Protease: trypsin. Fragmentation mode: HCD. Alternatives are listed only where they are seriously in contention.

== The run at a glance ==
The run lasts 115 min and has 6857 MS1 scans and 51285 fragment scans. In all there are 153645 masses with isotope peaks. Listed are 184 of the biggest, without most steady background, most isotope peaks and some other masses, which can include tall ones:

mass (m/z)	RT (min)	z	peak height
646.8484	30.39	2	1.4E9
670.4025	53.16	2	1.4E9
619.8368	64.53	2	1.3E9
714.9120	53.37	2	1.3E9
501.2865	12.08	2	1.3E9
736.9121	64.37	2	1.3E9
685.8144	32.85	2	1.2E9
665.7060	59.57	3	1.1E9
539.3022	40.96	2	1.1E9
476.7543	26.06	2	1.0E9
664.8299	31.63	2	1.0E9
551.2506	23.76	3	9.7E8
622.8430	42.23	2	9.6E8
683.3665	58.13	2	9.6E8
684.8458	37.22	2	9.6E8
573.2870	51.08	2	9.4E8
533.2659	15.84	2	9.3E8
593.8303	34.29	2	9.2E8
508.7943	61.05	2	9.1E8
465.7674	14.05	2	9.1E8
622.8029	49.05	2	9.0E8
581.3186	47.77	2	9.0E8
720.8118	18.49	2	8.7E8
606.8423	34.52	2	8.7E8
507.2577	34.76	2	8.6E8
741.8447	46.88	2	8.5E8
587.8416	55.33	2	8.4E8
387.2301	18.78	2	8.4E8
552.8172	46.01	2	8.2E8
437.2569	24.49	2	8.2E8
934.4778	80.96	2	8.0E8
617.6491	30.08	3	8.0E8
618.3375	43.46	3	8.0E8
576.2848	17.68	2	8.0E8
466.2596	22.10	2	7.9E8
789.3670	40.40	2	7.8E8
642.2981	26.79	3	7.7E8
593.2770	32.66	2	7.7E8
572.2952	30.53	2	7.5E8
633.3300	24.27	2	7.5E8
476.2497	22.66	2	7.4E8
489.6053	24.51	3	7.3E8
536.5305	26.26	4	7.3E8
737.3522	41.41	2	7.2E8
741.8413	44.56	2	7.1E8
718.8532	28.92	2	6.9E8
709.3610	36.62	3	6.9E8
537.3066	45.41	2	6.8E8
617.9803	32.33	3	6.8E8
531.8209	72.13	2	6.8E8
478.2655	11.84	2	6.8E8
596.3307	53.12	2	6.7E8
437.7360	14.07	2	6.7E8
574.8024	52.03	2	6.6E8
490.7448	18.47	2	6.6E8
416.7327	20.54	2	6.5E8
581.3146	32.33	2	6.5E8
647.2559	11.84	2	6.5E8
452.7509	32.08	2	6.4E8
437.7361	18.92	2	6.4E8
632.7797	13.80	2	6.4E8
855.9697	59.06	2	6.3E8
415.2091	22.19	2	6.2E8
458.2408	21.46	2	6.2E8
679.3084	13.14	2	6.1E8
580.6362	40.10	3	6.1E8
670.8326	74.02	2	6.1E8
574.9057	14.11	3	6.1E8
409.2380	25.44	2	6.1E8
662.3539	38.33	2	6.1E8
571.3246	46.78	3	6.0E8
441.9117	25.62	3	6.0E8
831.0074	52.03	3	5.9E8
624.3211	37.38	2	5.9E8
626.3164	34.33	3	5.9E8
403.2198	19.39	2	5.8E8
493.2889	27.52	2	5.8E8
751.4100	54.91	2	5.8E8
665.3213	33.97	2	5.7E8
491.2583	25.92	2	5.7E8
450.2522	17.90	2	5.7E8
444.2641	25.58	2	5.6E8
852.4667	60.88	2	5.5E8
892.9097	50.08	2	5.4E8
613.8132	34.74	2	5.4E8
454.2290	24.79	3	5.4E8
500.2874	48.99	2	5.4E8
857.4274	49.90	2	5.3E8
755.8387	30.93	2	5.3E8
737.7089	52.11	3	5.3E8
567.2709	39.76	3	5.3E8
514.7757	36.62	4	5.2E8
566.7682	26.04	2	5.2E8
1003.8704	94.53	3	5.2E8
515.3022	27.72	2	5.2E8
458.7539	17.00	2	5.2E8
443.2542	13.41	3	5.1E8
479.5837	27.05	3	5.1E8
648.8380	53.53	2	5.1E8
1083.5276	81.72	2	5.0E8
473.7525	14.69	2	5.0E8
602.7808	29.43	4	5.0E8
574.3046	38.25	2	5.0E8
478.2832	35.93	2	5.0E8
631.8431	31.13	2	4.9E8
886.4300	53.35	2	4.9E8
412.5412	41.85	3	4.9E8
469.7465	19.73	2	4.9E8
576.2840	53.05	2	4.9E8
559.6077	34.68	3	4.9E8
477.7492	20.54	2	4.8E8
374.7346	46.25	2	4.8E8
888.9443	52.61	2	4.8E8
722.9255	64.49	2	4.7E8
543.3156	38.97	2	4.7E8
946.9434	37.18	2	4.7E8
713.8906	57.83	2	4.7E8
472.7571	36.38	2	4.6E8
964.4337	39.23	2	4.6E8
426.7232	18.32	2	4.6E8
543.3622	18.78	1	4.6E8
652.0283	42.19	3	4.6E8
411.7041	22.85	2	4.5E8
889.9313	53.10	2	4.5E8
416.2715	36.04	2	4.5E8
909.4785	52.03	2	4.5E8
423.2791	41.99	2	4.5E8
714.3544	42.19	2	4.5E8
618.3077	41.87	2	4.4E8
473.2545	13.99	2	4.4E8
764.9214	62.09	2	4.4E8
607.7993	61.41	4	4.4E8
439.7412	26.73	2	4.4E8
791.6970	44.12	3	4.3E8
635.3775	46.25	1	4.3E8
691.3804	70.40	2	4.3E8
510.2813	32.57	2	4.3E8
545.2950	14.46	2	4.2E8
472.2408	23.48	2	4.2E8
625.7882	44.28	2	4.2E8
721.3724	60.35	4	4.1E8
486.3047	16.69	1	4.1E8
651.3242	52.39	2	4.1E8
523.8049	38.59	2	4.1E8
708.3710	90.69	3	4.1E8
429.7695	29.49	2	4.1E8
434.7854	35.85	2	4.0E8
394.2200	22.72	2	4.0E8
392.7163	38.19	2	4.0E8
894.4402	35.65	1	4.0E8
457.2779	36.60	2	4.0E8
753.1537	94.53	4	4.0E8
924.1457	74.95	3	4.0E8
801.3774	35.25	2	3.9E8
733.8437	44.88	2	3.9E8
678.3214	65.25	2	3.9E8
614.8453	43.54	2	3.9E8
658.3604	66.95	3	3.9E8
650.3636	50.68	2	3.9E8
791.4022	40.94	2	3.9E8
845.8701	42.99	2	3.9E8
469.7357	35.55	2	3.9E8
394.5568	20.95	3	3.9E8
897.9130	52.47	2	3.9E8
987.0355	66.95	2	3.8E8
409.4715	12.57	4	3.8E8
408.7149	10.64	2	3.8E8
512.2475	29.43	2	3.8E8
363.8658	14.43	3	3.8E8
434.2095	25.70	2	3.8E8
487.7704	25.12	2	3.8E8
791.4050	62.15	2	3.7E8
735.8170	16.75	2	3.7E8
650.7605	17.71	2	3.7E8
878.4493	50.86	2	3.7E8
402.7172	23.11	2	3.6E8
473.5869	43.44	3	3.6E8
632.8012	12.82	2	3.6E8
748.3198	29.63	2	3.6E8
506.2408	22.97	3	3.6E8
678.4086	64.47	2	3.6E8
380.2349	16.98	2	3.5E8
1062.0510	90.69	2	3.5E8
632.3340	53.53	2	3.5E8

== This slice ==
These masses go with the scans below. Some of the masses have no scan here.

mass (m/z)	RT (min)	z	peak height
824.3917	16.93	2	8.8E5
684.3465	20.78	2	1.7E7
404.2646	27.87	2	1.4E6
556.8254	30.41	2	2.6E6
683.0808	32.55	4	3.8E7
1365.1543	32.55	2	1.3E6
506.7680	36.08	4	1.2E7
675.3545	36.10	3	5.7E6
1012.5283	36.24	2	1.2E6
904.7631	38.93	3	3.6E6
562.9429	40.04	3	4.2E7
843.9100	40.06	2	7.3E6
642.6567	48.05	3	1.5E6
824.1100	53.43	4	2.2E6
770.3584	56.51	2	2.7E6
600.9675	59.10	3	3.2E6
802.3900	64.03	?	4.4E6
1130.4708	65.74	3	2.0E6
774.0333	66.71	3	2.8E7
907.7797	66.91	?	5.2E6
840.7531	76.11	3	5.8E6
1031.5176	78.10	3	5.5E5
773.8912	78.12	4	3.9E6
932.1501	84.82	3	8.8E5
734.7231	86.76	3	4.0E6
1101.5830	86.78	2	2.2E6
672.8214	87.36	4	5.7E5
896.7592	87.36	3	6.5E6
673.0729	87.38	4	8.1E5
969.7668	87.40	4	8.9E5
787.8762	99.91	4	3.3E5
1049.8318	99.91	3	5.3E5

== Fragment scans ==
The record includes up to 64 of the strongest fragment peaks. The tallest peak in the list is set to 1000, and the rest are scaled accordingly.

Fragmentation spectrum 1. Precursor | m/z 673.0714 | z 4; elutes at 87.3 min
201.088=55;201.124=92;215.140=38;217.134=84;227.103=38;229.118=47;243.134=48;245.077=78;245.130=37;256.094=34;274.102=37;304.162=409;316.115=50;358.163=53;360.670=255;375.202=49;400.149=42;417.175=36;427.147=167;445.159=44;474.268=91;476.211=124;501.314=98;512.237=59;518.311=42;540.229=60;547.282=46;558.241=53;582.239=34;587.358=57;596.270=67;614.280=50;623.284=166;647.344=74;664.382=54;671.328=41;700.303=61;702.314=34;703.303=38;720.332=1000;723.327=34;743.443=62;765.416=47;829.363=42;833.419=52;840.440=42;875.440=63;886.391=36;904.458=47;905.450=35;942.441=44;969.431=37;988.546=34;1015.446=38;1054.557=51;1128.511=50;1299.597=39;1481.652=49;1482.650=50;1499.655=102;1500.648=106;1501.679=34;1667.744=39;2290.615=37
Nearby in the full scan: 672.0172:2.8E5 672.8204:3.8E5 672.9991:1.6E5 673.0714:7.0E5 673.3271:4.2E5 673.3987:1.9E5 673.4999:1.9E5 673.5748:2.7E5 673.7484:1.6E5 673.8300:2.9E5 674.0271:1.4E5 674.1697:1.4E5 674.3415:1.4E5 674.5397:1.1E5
Peptide: EAEDLLEYLGHGGDWVAIPFGDER with an M+1 precursor
Assignment confidence: very likely
Ion assignments:
304.16	y2
476.21	y4
623.28	y5
720.33	y6
360.67	y6(2+)
833.42	y7
904.46	y8
201.09	b2
445.16	b4
558.24	b5
671.33	b6
1499.66	b14
702.31	y6-18
703.30	y6-17
427.15	b4-18
540.23	b5-18
1481.65	b14-18
1667.74	b15-18
201.12	internal DL-28
215.14	internal LE-28
217.13	internal PF-28
229.12	internal DL
243.13	internal LE
245.08	internal ED
245.13	internal PF
316.12	internal AED
358.16	internal EDL
417.18	internal PFGD
1482.65	b14-18+i
1500.65	b14+i

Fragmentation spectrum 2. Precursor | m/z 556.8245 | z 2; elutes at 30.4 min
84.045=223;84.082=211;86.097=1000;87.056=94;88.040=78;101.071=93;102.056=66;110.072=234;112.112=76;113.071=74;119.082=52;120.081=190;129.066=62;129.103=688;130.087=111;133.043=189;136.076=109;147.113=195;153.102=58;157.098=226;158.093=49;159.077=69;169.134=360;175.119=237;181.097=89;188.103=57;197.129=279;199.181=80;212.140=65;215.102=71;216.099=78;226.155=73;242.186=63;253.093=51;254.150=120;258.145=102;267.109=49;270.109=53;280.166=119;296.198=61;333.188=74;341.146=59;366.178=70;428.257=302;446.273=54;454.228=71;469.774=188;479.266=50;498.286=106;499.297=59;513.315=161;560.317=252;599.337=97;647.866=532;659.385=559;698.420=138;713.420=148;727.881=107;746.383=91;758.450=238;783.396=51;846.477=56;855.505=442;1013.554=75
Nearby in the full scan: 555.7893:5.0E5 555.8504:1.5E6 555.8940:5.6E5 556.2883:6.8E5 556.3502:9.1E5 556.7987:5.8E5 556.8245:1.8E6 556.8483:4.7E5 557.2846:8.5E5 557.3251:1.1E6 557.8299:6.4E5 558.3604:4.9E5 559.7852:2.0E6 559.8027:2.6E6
Peptide: VGTPVVNIASR
Assignment confidence: near certain
Ion assignments:
175.12	y1
333.19	y3
446.27	y4
560.32	y5
659.39	y6
758.45	y7
855.51	y8
428.26	y8(2+)
157.10	b2
258.15	b3
158.09	y1-17
469.77	y9-18(2+)
498.29	y10-18(2+)
129.10	a2
159.08	internal GT
169.13	internal PV-28
197.13	internal PV
296.20	internal PVV
86.10	imm. L/I
87.06	imm. N

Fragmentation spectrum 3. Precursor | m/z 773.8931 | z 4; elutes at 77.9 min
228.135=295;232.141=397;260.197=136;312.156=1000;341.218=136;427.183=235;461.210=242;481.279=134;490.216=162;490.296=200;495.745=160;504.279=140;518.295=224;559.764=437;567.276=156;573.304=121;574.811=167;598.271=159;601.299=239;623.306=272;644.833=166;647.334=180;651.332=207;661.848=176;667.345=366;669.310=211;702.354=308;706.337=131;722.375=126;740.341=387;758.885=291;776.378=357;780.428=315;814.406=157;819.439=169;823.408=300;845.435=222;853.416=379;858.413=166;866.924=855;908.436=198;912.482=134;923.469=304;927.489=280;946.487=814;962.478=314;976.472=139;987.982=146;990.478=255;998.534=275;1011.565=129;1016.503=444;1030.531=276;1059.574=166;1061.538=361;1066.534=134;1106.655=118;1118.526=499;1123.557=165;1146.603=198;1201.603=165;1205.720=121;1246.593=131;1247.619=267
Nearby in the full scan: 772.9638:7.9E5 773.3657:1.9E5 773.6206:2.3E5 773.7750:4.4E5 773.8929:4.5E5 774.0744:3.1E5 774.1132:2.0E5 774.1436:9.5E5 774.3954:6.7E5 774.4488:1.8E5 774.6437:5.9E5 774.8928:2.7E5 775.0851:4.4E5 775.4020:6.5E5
Peptide: EPIPVDPVDVGELSELDNLAHLAAHGGDGR
Assignment confidence: near certain
Ion assignments:
232.14	y2
461.21	y5
598.27	y6
669.31	y7
740.34	y8
853.42	y9
990.48	y10
495.75	y10(2+)
644.83	y13(2+)
702.35	y14(2+)
758.89	y15(2+)
823.41	y16(2+)
866.92	y17(2+)
923.47	y18(2+)
987.98	y19(2+)
1016.50	y20(2+)
1123.56	y22(2+)
651.33	b6
962.48	b9
1061.54	b10
1247.62	b12
814.41	y16-18(2+)
858.41	y17-17(2+)
518.30	b5-18
228.14	internal NL
312.16	internal PVD
427.18	internal DPVD
623.31	internal PVDPVD

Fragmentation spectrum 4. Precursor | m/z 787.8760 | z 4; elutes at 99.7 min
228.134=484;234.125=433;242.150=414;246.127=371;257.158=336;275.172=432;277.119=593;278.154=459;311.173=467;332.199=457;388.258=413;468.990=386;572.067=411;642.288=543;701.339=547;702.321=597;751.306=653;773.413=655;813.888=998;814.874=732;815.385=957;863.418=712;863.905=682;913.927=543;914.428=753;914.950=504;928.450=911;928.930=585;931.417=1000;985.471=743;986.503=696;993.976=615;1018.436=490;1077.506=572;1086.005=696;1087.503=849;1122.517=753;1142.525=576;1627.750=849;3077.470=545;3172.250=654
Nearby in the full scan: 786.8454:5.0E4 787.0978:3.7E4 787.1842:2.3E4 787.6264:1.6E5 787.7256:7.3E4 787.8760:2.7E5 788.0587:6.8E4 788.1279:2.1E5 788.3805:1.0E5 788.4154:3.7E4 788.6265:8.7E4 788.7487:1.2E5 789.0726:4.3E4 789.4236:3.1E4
Peptide: ALFSGDC(cam)ILGEGTTVFEDLHDYMTSLQK with an M+1 precursor
Assignment confidence: very likely
Ion assignments:
275.17	y2
388.26	y3
985.47	y8
1122.52	y9
813.89	y13(2+)
863.42	y14(2+)
913.93	y15(2+)
1086.01	y19(2+)
1142.53	y20(2+)
332.20	b3
751.31	b7
1077.51	y19-17(2+)
914.43	y15(2+)+i

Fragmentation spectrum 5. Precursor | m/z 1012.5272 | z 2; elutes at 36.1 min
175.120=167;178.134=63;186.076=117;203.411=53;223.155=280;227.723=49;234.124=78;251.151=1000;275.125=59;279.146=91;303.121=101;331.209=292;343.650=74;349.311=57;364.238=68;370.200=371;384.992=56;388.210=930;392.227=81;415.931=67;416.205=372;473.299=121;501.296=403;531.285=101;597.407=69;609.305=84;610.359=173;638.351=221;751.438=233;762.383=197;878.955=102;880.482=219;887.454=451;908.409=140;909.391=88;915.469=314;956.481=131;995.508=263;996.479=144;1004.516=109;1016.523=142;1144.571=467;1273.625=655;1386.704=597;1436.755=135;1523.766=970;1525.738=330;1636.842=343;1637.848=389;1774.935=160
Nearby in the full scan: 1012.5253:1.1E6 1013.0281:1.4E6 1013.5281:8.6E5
Peptide: LHHLHLEGATPWTAEGVR
Assignment confidence: near certain
Ion assignments:
175.12	y1
331.21	y3
531.29	y5
915.47	y8
1016.52	y9
1144.57	y11
1273.63	y12
1386.70	y13
1523.77	y14
762.38	y14(2+)
1636.84	y15
887.45	y16(2+)
251.15	b2
388.21	b3
501.30	b4
638.35	b5
751.44	b6
880.48	b7
878.96	y16-17(2+)
370.20	b3-18
223.16	a2
473.30	a4
610.36	a5
275.13	internal HH
1637.85	y15+i

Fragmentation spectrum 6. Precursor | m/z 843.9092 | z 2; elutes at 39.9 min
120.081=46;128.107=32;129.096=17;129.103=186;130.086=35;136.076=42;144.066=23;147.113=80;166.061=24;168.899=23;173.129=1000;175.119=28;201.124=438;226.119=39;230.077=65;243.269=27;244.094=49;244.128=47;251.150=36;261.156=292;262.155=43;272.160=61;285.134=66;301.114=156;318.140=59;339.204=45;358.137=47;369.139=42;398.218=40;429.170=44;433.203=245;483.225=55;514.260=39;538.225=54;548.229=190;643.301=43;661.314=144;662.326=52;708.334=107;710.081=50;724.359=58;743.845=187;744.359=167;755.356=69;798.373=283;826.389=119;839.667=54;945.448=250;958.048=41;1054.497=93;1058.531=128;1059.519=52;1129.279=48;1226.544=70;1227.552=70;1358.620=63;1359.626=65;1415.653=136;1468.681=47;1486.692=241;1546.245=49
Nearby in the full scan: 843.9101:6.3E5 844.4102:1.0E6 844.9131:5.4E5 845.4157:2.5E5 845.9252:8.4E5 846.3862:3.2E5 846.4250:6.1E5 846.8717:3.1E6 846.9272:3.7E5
Peptide: TVAGGDQIFHLDGDNK
Assignment confidence: near certain
Ion assignments:
147.11	y1
261.16	y2
433.20	y4
548.23	y5
661.31	y6
798.37	y7
945.45	y8
1058.53	y9
1358.62	y12
1415.65	y13
708.33	y13(2+)
1486.69	y14
743.85	y14(2+)
201.12	b2
272.16	b3
129.10	y1-18
130.09	y1-17
244.13	y2-17
643.30	y6-18
1468.68	y14-18
483.23	b6-18
724.36	b8-18
173.13	a2
230.08	internal DN
244.09	internal DQ
251.15	internal HL
285.13	internal FH
301.11	internal GDQ
358.14	internal GGDQ
398.22	internal IFH
120.08	imm. F
1359.63	y12+i

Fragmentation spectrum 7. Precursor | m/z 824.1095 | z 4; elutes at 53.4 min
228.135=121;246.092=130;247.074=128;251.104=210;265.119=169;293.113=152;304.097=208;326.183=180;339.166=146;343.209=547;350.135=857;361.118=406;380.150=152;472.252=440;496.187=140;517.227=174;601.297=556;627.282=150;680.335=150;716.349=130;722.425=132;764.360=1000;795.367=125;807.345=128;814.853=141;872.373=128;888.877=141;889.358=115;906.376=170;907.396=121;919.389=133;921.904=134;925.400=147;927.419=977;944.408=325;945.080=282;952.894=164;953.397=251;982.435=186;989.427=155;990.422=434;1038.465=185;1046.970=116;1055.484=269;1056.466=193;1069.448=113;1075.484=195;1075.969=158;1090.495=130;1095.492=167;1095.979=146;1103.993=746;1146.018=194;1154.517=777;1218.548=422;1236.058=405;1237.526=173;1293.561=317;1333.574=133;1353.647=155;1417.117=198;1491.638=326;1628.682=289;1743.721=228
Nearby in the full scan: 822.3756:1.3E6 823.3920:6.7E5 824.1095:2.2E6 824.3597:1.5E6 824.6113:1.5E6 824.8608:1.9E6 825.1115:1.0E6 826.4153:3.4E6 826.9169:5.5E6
Peptide: GYELGGMDYTGGIHVDHGTDYQYYEEPAR
Assignment confidence: near certain
Ion assignments:
343.21	y3
472.25	y4
601.30	y5
764.36	y6
927.42	y7
1055.48	y8
1218.55	y9
1333.57	y10
1491.64	y12
1628.68	y13
814.85	y13(2+)
1743.72	y14
872.37	y14(2+)
921.90	y15(2+)
990.42	y16(2+)
1046.97	y17(2+)
1075.48	y18(2+)
1103.99	y19(2+)
1154.52	y20(2+)
1236.06	y21(2+)
1293.56	y22(2+)
906.38	y23(3+)
925.40	y24(3+)
944.41	y25(3+)
350.14	b3
326.18	y3-17
1038.47	y8-17
1095.49	y19-17(2+)
1146.02	y20-17(2+)
1069.45	b10-18
228.14	internal LGG
246.09	internal GGM
247.07	internal MD
265.12	internal YT
293.11	internal YE
304.10	internal GMD
361.12	internal GGMD

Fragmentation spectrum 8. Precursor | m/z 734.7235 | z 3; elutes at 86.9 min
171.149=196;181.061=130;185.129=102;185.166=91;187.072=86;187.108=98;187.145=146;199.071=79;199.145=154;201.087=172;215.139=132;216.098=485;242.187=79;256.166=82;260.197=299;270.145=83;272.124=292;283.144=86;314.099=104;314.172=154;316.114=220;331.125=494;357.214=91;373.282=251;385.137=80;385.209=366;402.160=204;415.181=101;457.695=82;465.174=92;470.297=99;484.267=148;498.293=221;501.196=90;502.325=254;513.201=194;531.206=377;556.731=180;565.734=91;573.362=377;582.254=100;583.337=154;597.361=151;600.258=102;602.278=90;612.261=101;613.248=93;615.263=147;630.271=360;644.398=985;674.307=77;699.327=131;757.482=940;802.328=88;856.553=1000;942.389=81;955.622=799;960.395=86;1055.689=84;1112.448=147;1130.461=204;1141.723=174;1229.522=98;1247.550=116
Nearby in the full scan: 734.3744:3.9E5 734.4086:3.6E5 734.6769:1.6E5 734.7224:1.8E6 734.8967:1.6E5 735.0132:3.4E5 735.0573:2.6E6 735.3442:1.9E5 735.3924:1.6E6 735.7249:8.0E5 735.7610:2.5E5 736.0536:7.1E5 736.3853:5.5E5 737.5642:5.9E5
Peptide: SQDAEVGDGTTSVVVLAAEILK
Assignment confidence: near certain
Ion assignments:
260.20	y2
373.28	y3
187.15	y3(2+)
502.33	y4
573.36	y5
644.40	y6
757.48	y7
856.55	y8
955.62	y9
1141.72	y11
216.10	b2
331.13	b3
402.16	b4
531.21	b5
630.27	b6
802.33	b8
960.40	b10
1247.55	b13
242.19	y2-18
199.07	b2-17
314.10	b3-17
385.14	b4-17
612.26	b6-18
613.25	b6-17
942.39	b10-18
1130.46	b12-18
1229.52	b13-18
602.28	a6
171.15	internal VV-28
185.13	internal LA
187.07	internal DA
187.11	internal SV
199.15	internal VV
201.09	internal AE
256.17	internal LAA
272.12	internal VGD
314.17	internal AEI
316.11	internal DAE
385.21	internal LAAE
415.18	internal DAEV

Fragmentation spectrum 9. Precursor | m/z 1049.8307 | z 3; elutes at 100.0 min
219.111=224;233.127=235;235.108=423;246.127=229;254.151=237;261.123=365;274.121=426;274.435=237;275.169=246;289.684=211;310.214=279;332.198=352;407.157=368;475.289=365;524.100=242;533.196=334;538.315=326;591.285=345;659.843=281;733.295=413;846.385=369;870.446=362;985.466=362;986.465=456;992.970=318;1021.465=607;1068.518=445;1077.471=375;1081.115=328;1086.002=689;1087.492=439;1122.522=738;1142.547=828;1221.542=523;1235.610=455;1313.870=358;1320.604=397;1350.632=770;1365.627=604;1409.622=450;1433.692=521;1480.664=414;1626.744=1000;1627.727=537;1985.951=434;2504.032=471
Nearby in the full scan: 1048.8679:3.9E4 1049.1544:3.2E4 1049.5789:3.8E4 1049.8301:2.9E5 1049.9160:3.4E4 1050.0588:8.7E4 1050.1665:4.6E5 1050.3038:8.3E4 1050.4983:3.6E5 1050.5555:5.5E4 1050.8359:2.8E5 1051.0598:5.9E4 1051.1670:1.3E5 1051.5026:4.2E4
Peptide: ALFSGDC(cam)ILGEGTTVFEDLHDYMTSLQK
Assignment confidence: very likely
Ion assignments:
275.17	y2
475.29	y4
870.45	y7
985.47	y8
1122.52	y9
1235.61	y10
1350.63	y11
1626.74	y13
992.97	y17(2+)
1086.00	y19(2+)
1142.55	y20(2+)
332.20	b3
591.29	b6
733.30	b7-18
846.39	b8-18
235.11	internal FS
246.13	internal C(cam)I-28
274.12	internal C(cam)I
407.16	internal FSGD

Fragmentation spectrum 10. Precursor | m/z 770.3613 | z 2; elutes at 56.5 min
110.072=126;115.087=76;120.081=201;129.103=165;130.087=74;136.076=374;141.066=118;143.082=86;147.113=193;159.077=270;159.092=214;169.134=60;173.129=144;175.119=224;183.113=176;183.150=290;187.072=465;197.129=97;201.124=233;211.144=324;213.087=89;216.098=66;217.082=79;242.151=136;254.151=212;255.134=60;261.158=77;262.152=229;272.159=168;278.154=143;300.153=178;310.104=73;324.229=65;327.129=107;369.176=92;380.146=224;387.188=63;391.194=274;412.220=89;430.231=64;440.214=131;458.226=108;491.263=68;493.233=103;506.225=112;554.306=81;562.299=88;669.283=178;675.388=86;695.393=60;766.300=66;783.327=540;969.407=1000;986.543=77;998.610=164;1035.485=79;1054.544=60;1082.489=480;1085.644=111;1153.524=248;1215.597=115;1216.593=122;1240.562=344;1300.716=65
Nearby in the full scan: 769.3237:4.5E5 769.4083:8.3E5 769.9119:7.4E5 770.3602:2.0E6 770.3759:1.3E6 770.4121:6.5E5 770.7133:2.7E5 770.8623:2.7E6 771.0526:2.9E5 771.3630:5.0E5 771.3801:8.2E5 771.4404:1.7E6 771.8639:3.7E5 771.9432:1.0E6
Peptide: GELSALWNYDESR
Assignment confidence: near certain
Ion assignments:
175.12	y1
262.15	y2
391.19	y3
506.23	y4
669.28	y5
783.33	y6
969.41	y7
1082.49	y8
1153.52	y9
1240.56	y10
187.07	b2
300.15	b3
387.19	b4
458.23	b5
766.30	y6-17
369.18	b4-18
440.21	b5-18
159.08	a2
272.16	a3
430.23	a5
173.13	internal LS-28
183.11	internal LS-18
201.12	internal LS
217.08	internal ES
136.08	imm. Y
159.09	imm. W

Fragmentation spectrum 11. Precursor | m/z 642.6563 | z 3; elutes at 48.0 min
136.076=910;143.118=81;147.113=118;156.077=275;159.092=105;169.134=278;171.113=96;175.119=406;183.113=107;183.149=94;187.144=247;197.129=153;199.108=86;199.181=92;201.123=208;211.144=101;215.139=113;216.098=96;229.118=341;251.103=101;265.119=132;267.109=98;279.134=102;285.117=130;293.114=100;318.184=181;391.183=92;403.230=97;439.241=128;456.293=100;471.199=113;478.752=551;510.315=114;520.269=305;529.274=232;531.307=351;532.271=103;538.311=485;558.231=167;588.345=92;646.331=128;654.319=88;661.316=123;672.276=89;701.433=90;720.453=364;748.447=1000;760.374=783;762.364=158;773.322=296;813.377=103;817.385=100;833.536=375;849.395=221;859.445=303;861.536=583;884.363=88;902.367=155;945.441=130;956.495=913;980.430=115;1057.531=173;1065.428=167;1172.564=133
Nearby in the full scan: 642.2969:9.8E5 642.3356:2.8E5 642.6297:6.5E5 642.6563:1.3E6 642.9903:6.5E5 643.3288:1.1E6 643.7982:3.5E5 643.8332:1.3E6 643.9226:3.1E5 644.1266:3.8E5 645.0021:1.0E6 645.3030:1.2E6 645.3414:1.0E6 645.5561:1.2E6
Peptide: RPQGVPLIYETNSWEH
Assignment confidence: near certain
Ion assignments:
156.08	y1
285.12	y2
471.20	y3
558.23	y4
672.28	y5
773.32	y6
902.37	y7
1065.43	y8
439.24	b4
538.31	b5
318.18	b6(2+)
748.45	b7
861.54	b8
267.11	y2-18
884.36	y7-18
510.32	a5
720.45	a7
833.54	a8
136.08	imm. Y
159.09	imm. W

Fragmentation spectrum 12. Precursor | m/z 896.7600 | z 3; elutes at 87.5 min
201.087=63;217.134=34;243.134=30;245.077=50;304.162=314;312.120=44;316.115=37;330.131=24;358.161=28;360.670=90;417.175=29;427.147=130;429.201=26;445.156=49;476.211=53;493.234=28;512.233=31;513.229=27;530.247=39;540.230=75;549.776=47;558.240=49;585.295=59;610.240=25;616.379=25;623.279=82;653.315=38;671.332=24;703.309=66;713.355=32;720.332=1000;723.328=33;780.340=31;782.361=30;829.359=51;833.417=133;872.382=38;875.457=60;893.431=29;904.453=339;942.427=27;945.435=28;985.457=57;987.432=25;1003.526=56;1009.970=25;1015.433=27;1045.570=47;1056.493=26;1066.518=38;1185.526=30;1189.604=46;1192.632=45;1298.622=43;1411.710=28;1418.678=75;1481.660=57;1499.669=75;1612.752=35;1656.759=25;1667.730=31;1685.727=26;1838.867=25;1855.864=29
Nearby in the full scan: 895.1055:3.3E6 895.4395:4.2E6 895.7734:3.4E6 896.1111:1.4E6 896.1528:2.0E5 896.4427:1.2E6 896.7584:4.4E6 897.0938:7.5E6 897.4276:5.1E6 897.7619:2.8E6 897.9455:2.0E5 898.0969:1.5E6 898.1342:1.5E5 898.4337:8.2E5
Peptide: EAEDLLEYLGHGGDWVAIPFGDER
Assignment confidence: near certain
Ion assignments:
304.16	y2
476.21	y4
623.28	y5
720.33	y6
360.67	y6(2+)
833.42	y7
904.45	y8
1003.53	y9
1189.60	y10
1418.68	y13
1612.75	y15
201.09	b2
330.13	b3
445.16	b4
558.24	b5
671.33	b6
1499.67	b14
1855.86	b17
703.31	y6-17
312.12	b3-18
427.15	b4-18
540.23	b5-18
653.32	b6-18
782.36	b7-18
1481.66	b14-18
1667.73	b15-18
530.25	a5
243.13	internal LE
245.08	internal ED
316.12	internal AED
358.16	internal EDL
417.18	internal PFGD
429.20	internal AEDL

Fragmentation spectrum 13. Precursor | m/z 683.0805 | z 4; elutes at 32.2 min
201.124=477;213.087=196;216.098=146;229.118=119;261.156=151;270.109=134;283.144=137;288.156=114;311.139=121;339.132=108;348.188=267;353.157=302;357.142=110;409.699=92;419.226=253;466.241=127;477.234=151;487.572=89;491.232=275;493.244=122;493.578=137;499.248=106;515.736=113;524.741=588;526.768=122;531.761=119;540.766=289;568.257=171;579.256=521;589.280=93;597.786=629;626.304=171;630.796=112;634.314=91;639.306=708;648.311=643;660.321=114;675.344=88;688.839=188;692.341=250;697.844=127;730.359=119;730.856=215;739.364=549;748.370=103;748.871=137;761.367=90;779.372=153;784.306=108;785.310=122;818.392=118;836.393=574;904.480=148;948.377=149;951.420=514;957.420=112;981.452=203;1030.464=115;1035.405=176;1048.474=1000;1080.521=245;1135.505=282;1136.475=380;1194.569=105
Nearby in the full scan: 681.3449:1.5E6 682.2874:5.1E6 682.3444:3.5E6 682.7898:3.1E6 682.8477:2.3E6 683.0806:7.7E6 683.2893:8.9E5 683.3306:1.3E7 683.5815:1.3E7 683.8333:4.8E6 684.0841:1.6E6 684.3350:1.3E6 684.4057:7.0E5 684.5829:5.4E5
Peptide: TNHIGHTGYVNTVTVSPDGSLC(cam)ASGGK
Assignment confidence: near certain
Ion assignments:
261.16	y3
348.19	y4
419.23	y5
579.26	y6
692.34	y7
779.37	y8
836.39	y9
951.42	y10
1048.47	y11
524.74	y11(2+)
1135.51	y12
568.26	y12(2+)
216.10	b2
353.16	b3
466.24	b4
660.32	b6
761.37	b7
818.39	b8
409.70	b8(2+)
981.45	b9
491.23	b9(2+)
1080.52	b10
540.77	b10(2+)
1194.57	b11
597.79	b11(2+)
648.31	b12(2+)
697.84	b13(2+)
748.37	b14(2+)
499.25	b14(3+)
1030.46	y11-18
515.74	y11-18(2+)
531.76	b10-18(2+)
639.31	b12-18(2+)
688.84	b13-18(2+)
739.36	b14-18(2+)
201.12	internal TV
213.09	internal PD
270.11	internal PDG
288.16	internal TVS
357.14	internal SPDG
748.87	b14(2+)+i

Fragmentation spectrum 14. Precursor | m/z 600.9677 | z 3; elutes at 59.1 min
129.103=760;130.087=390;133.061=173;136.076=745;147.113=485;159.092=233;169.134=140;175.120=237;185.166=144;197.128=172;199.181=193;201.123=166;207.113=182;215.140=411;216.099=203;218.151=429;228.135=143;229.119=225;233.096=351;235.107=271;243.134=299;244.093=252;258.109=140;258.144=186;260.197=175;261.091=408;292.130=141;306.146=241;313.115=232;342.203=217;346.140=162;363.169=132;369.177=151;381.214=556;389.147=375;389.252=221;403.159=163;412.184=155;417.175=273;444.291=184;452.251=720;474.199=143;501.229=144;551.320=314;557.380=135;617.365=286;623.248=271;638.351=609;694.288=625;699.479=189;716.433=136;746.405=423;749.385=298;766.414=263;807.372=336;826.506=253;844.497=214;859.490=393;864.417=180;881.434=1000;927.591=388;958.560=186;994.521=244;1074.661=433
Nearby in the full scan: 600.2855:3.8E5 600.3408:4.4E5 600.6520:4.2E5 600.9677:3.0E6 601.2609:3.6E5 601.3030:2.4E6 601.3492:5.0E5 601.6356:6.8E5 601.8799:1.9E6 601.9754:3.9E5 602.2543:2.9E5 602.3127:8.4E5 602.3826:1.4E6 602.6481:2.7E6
Peptide: MEQYAALIDQSVAYAK
Assignment confidence: near certain
Ion assignments:
147.11	y1
218.15	y2
381.21	y3
452.25	y4
551.32	y5
638.35	y6
766.41	y7
881.43	y8
994.52	y9
261.09	b2
389.15	b3
623.25	b5
694.29	b6
807.37	b7
129.10	y1-18
130.09	y1-17
201.12	y2-17
749.39	y7-17
864.42	y8-17
233.10	a2
207.11	internal YA-28
216.10	internal QS
229.12	internal ID
235.11	internal YA
244.09	internal DQ
258.11	internal EQ
258.14	internal SVA
292.13	internal QY
306.15	internal YAA
363.17	internal QYA
136.08	imm. Y
Probably mixed in: ELVIELDTLR (2+, m/z 600.85): y1 175.12, b2 243.13, b3 342.20, y3 389.25, y5 617.37, y6 746.41, y7 859.49, y8 958.56

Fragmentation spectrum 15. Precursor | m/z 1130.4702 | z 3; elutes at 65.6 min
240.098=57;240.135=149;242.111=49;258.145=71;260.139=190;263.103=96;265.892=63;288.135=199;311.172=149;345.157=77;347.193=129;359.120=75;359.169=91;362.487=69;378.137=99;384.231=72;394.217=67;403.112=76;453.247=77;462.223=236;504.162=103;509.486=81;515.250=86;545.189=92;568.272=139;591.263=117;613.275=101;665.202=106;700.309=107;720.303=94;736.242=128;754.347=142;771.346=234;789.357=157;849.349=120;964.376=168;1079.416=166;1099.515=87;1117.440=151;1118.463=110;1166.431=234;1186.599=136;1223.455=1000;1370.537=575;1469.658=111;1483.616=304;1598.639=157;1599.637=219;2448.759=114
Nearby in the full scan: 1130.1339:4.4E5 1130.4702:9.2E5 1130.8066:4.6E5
Peptide: no peptide assigned

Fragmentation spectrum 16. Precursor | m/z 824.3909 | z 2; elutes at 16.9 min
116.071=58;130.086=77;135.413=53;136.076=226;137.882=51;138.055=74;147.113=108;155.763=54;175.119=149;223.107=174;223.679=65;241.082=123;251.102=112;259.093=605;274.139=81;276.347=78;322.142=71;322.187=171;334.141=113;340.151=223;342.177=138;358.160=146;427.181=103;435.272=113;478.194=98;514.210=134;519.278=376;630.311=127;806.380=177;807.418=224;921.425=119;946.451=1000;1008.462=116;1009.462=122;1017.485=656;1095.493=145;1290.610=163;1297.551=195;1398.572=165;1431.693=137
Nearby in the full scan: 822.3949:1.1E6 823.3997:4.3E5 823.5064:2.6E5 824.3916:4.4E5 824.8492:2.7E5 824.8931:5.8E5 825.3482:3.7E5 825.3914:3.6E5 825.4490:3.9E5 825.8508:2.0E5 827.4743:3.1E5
Peptide: EEVSSVAPSDQPTSSK
Assignment confidence: very likely
Ion assignments:
147.11	y1
519.28	y5
946.45	y9
1017.49	y10
1290.61	y13
259.09	b2
358.16	b3
130.09	y1-17
630.31	y6-17
241.08	b2-18
340.15	b3-18
427.18	b4-18
514.21	b5-18
274.14	internal VSS

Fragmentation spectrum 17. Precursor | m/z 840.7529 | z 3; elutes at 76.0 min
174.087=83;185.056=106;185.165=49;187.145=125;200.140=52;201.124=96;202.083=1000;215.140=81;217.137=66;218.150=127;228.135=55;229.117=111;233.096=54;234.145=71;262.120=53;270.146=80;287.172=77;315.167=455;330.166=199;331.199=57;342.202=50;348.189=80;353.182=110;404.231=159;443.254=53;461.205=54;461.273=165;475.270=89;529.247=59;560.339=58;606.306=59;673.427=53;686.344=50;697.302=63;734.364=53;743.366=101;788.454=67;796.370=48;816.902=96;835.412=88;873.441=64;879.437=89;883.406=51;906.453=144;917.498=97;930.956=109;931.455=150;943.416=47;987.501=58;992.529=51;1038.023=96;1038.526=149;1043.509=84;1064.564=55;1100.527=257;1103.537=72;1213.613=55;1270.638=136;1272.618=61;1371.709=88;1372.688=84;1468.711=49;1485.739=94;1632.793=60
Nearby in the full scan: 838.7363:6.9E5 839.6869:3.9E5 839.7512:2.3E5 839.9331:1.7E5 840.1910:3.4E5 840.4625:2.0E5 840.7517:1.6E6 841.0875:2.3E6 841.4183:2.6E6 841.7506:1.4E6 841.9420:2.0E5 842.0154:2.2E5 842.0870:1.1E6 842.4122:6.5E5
Peptide: SNLMTIDLFNTGIGHATQMAWAK
Assignment confidence: near certain
Ion assignments:
218.15	y2
404.23	y3
475.27	y4
606.31	y5
734.36	y6
835.41	y7
906.45	y8
1043.51	y9
1100.53	y10
1213.61	y11
1270.64	y12
686.34	y13(2+)
1485.74	y14
743.37	y14(2+)
1632.79	y15
816.90	y15(2+)
873.44	y16(2+)
930.96	y17(2+)
987.50	y18(2+)
1038.02	y19(2+)
1103.54	y20(2+)
202.08	b2
315.17	b3
200.14	y2-18
201.12	y2-17
1468.71	y14-17
185.06	b2-17
529.25	b5-18
174.09	a2
287.17	a3
187.15	internal TI-28
215.14	internal TI
228.14	internal NL
229.12	internal ID
233.10	internal MT
262.12	internal FN
330.17	internal TID
342.20	internal IDL
461.21	internal MTID
931.46	y17(2+)+i
1038.53	y19(2+)+i

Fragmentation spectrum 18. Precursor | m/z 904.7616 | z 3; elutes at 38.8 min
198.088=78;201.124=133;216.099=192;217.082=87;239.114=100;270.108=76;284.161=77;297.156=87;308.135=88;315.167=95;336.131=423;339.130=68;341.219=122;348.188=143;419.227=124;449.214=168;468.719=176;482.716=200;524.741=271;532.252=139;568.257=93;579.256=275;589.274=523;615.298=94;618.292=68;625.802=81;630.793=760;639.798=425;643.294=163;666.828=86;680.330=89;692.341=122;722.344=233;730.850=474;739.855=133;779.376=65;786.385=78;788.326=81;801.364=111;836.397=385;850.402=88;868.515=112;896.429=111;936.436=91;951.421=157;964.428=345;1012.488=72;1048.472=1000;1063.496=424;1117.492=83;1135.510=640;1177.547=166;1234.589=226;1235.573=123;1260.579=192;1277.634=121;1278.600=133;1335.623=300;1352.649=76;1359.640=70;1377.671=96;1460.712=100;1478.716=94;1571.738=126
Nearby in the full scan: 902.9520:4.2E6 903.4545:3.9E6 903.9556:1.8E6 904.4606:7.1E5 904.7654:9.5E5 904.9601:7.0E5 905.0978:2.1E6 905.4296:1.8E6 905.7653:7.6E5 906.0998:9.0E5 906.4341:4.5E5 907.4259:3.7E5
Compared with scan 13, the neutral mass is about 17.03 Da lighter. The peaks in common include scan 13's y7, y8, y9, y10, y11, y11(2+), y12 and y12(2+). Shifted by that mass: that scan's b3 to 336.13, b4 to 449.21, b6 to 643.29, b8 to 801.36, b9 to 964.43.
Peptide: TN(-nh3)HIGHTGYVNTVTVSPDGSLC(cam)ASGGK
Assignment confidence: likely
Ion assignments:
348.19	y4
419.23	y5
579.26	y6
692.34	y7
779.38	y8
836.40	y9
951.42	y10
1048.47	y11
524.74	y11(2+)
1135.51	y12
568.26	y12(2+)
1234.59	y13
1335.62	y14
336.13	b3
449.21	b4
643.29	b6
801.36	b8
964.43	b9
482.72	b9(2+)
1063.50	b10
532.25	b10(2+)
1177.55	b11
589.27	b11(2+)
1278.60	b12
639.80	b12(2+)
1377.67	b13
1478.72	b14
739.86	b14(2+)
1117.49	y12-18
1260.58	b12-18
630.79	b12-18(2+)
1359.64	b13-18
680.33	b13-18(2+)
730.85	b14-18(2+)
308.14	a3
615.30	a6
936.44	a9
198.09	internal NT-18
201.12	internal TV
216.10	internal NT
239.11	internal HT
270.11	internal PDG
284.16	internal VSP
297.16	internal VNT-18
315.17	internal VNT

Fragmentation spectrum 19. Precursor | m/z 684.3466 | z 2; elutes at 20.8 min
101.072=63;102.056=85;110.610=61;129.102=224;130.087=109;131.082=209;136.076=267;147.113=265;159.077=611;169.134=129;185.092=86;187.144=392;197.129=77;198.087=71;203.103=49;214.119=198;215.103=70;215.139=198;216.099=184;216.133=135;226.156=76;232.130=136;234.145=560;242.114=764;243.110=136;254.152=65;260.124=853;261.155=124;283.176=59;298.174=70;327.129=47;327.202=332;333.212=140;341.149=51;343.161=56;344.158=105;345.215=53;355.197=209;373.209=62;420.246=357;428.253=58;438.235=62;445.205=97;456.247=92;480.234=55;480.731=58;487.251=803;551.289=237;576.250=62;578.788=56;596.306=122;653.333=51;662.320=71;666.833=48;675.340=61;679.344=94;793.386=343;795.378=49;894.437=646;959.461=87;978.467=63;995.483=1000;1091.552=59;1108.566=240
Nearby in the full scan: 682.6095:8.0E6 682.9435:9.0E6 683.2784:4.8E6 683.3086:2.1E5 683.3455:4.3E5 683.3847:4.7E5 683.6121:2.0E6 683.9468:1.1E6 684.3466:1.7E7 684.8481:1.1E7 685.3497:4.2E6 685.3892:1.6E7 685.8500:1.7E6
Peptide: TGTLTTNQMSVSK
Assignment confidence: near certain
Ion assignments:
147.11	y1
234.15	y2
333.21	y3
420.25	y4
551.29	y5
679.34	y6
793.39	y7
894.44	y8
995.48	y9
1108.57	y10
159.08	b2
260.12	b3
373.21	b4
129.10	y1-18
130.09	y1-17
216.13	y2-18
662.32	y6-17
978.47	y9-17
1091.55	y10-17
596.31	y11-18(2+)
242.11	b3-18
355.20	b4-18
456.25	b5-18
131.08	a2
232.13	a3
345.22	a4
675.34	precursor-18(2+)
185.09	internal TT-18
187.14	internal TL-28
197.13	internal TL-18
198.09	internal TN-18
203.10	internal TT
215.14	internal TL
216.10	internal TN
243.11	internal NQ
344.16	internal TNQ
445.21	internal TTNQ
101.07	imm. Q

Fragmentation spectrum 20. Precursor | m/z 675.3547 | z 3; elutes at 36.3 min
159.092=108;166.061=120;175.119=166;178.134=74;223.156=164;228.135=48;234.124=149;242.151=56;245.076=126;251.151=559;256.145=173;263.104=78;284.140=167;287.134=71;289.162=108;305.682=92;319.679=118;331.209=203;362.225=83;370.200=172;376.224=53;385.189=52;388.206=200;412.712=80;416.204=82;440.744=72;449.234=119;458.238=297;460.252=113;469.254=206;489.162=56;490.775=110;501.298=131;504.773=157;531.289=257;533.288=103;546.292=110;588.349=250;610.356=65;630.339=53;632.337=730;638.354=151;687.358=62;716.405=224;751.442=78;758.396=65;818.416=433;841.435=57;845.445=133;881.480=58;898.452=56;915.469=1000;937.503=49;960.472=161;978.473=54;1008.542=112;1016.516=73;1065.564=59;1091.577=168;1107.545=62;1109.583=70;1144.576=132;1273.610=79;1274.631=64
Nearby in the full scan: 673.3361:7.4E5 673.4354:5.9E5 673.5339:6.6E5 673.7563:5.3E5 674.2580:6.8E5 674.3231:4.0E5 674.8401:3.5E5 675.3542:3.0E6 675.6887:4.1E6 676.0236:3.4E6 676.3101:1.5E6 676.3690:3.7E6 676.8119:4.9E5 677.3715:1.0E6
Same neutral mass as scan 5, in a different charge state and at about the same time. The peaks in common include scan 5's b6, y1, y3, y5, y8, y9, y11 and y12.
Peptide: LHHLHLEGATPWTAEGVR
Assignment confidence: near certain
Ion assignments:
175.12	y1
331.21	y3
460.25	y4
531.29	y5
632.34	y6
818.42	y7
915.47	y8
458.24	y8(2+)
1016.52	y9
1144.58	y11
1273.61	y12
251.15	b2
388.21	b3
501.30	b4
638.35	b5
319.68	b5(2+)
751.44	b6
376.22	b6(2+)
440.74	b7(2+)
937.50	b8
469.25	b8(2+)
1008.54	b9
504.77	b9(2+)
1109.58	b10
449.23	y8-18(2+)
370.20	b3-18
1091.58	b10-18
546.29	b10-18(2+)
223.16	a2
610.36	a5
256.15	internal PW-28
284.14	internal PW
385.19	internal TPW
159.09	imm. W

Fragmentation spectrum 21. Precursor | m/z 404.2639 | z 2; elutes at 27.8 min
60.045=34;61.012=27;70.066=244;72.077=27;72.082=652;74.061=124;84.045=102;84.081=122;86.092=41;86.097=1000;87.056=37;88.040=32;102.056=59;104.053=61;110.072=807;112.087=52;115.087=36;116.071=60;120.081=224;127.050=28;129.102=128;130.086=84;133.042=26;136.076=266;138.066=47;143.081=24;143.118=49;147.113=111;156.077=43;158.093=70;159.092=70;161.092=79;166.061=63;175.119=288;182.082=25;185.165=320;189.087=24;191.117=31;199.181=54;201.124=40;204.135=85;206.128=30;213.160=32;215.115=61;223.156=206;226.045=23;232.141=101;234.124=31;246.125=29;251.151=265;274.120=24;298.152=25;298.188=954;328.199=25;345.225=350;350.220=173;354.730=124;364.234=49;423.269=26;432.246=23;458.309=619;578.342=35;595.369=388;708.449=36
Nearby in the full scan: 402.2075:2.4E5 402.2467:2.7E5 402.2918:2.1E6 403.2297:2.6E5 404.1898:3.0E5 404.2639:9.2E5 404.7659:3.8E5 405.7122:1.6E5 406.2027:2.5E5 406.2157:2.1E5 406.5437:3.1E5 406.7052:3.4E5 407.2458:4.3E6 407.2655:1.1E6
Peptide: VLHLLGR
Assignment confidence: near certain
Ion assignments:
175.12	y1
232.14	y2
345.23	y3
458.31	y4
595.37	y5
298.19	y5(2+)
708.45	y6
354.73	y6(2+)
213.16	b2
350.22	b3
158.09	y1-17
215.12	y2-17
328.20	y3-17
578.34	y5-17
185.17	a2
223.16	internal LH-28
251.15	internal LH
364.23	internal LHL
72.08	imm. V
86.10	imm. L/I
110.07	imm. H
112.09	imm. R-17

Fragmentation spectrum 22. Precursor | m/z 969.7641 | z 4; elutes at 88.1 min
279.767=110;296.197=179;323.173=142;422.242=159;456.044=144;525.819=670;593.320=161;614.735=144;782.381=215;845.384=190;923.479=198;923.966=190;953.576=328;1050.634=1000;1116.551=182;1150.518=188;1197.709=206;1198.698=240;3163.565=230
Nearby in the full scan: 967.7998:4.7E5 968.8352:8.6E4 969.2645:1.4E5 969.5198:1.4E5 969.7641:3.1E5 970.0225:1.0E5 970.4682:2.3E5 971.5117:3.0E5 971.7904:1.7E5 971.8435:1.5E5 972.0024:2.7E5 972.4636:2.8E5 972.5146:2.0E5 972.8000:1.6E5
Peptide: REDLIDGTFSLSN(deam)IGNIGGTYASPVVFPPQVAIGAIGK with an M+1 precursor
Assignment confidence: long shot
Alternatives: REDLIDGTFSLSNIGN(deam)IGGTYASPVVFPPQVAIGAIGK with an M+1 precursor, long shot
Ion assignments, assuming the first:
953.58	y10
1050.63	y11
525.82	y11(2+)
1197.71	y12
923.97	b17(2+)
782.38	b7-17
1116.55	b10-18
296.20	internal PVV
323.17	internal PPQ
422.24	internal PPQV

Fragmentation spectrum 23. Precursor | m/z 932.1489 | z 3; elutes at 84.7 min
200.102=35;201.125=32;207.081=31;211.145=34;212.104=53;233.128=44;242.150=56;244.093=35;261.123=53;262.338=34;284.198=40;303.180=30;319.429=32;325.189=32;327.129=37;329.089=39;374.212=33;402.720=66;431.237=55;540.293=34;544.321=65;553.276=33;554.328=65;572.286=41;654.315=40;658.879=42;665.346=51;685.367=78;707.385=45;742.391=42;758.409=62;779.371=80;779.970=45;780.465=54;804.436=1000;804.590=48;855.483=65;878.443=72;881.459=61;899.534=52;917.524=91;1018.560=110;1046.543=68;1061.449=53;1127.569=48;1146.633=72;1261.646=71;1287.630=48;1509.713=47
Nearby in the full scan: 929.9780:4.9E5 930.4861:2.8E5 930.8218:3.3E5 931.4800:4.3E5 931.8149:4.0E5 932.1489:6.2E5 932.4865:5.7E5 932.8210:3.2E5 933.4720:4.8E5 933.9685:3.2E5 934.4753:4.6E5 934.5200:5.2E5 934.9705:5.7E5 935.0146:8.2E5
Peptide: IGIGAQM(ox)LGLAQGC(cam)FDQTIPYLQQR
Assignment confidence: very likely
Ion assignments:
303.18	y2
431.24	y3
544.32	y4
707.39	y5
804.44	y6
402.72	y6(2+)
917.52	y7
1018.56	y8
1146.63	y9
1261.65	y10
284.20	b3
200.10	internal AQ
211.15	internal IP
233.13	internal PY-28
242.15	internal LQ
244.09	internal DQ
261.12	internal PY

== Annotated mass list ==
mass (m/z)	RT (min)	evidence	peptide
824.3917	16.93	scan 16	EEVSSVAPSDQPTSSK
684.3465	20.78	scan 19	TGTLTTNQMSVSK
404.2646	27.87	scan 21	VLHLLGR
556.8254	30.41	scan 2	VGTPVVNIASR
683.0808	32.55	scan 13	TNHIGHTGYVNTVTVSPDGSLC(cam)ASGGK
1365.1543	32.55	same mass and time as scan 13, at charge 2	TNHIGHTGYVNTVTVSPDGSLC(cam)ASGGK
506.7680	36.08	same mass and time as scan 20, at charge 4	LHHLHLEGATPWTAEGVR
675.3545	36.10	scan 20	LHHLHLEGATPWTAEGVR
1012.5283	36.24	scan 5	LHHLHLEGATPWTAEGVR
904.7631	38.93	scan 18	TN(-nh3)HIGHTGYVNTVTVSPDGSLC(cam)ASGGK (uncertain)
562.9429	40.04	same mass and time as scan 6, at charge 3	TVAGGDQIFHLDGDNK
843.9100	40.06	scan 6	TVAGGDQIFHLDGDNK
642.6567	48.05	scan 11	RPQGVPLIYETNSWEH
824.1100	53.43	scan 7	GYELGGMDYTGGIHVDHGTDYQYYEEPAR
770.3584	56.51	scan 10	GELSALWNYDESR
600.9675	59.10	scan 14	MEQYAALIDQSVAYAK
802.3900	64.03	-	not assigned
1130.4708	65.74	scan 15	not assigned
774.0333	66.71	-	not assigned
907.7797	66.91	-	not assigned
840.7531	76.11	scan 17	SNLMTIDLFNTGIGHATQMAWAK
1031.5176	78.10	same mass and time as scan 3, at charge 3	EPIPVDPVDVGELSELDNLAHLAAHGGDGR
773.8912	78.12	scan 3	EPIPVDPVDVGELSELDNLAHLAAHGGDGR
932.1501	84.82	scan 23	IGIGAQM(ox)LGLAQGC(cam)FDQTIPYLQQR
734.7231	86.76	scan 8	SQDAEVGDGTTSVVVLAAEILK
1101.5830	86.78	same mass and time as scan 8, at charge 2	SQDAEVGDGTTSVVVLAAEILK
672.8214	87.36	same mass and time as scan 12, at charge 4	EAEDLLEYLGHGGDWVAIPFGDER
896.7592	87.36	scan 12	EAEDLLEYLGHGGDWVAIPFGDER
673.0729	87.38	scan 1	EAEDLLEYLGHGGDWVAIPFGDER with an M+1 precursor
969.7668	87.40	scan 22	REDLIDGTFSLSN(deam)IGNIGGTYASPVVFPPQVAIGAIGK with an M+1 precursor (only a guess)
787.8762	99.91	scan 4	ALFSGDC(cam)ILGEGTTVFEDLHDYMTSLQK with an M+1 precursor
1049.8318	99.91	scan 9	ALFSGDC(cam)ILGEGTTVFEDLHDYMTSLQK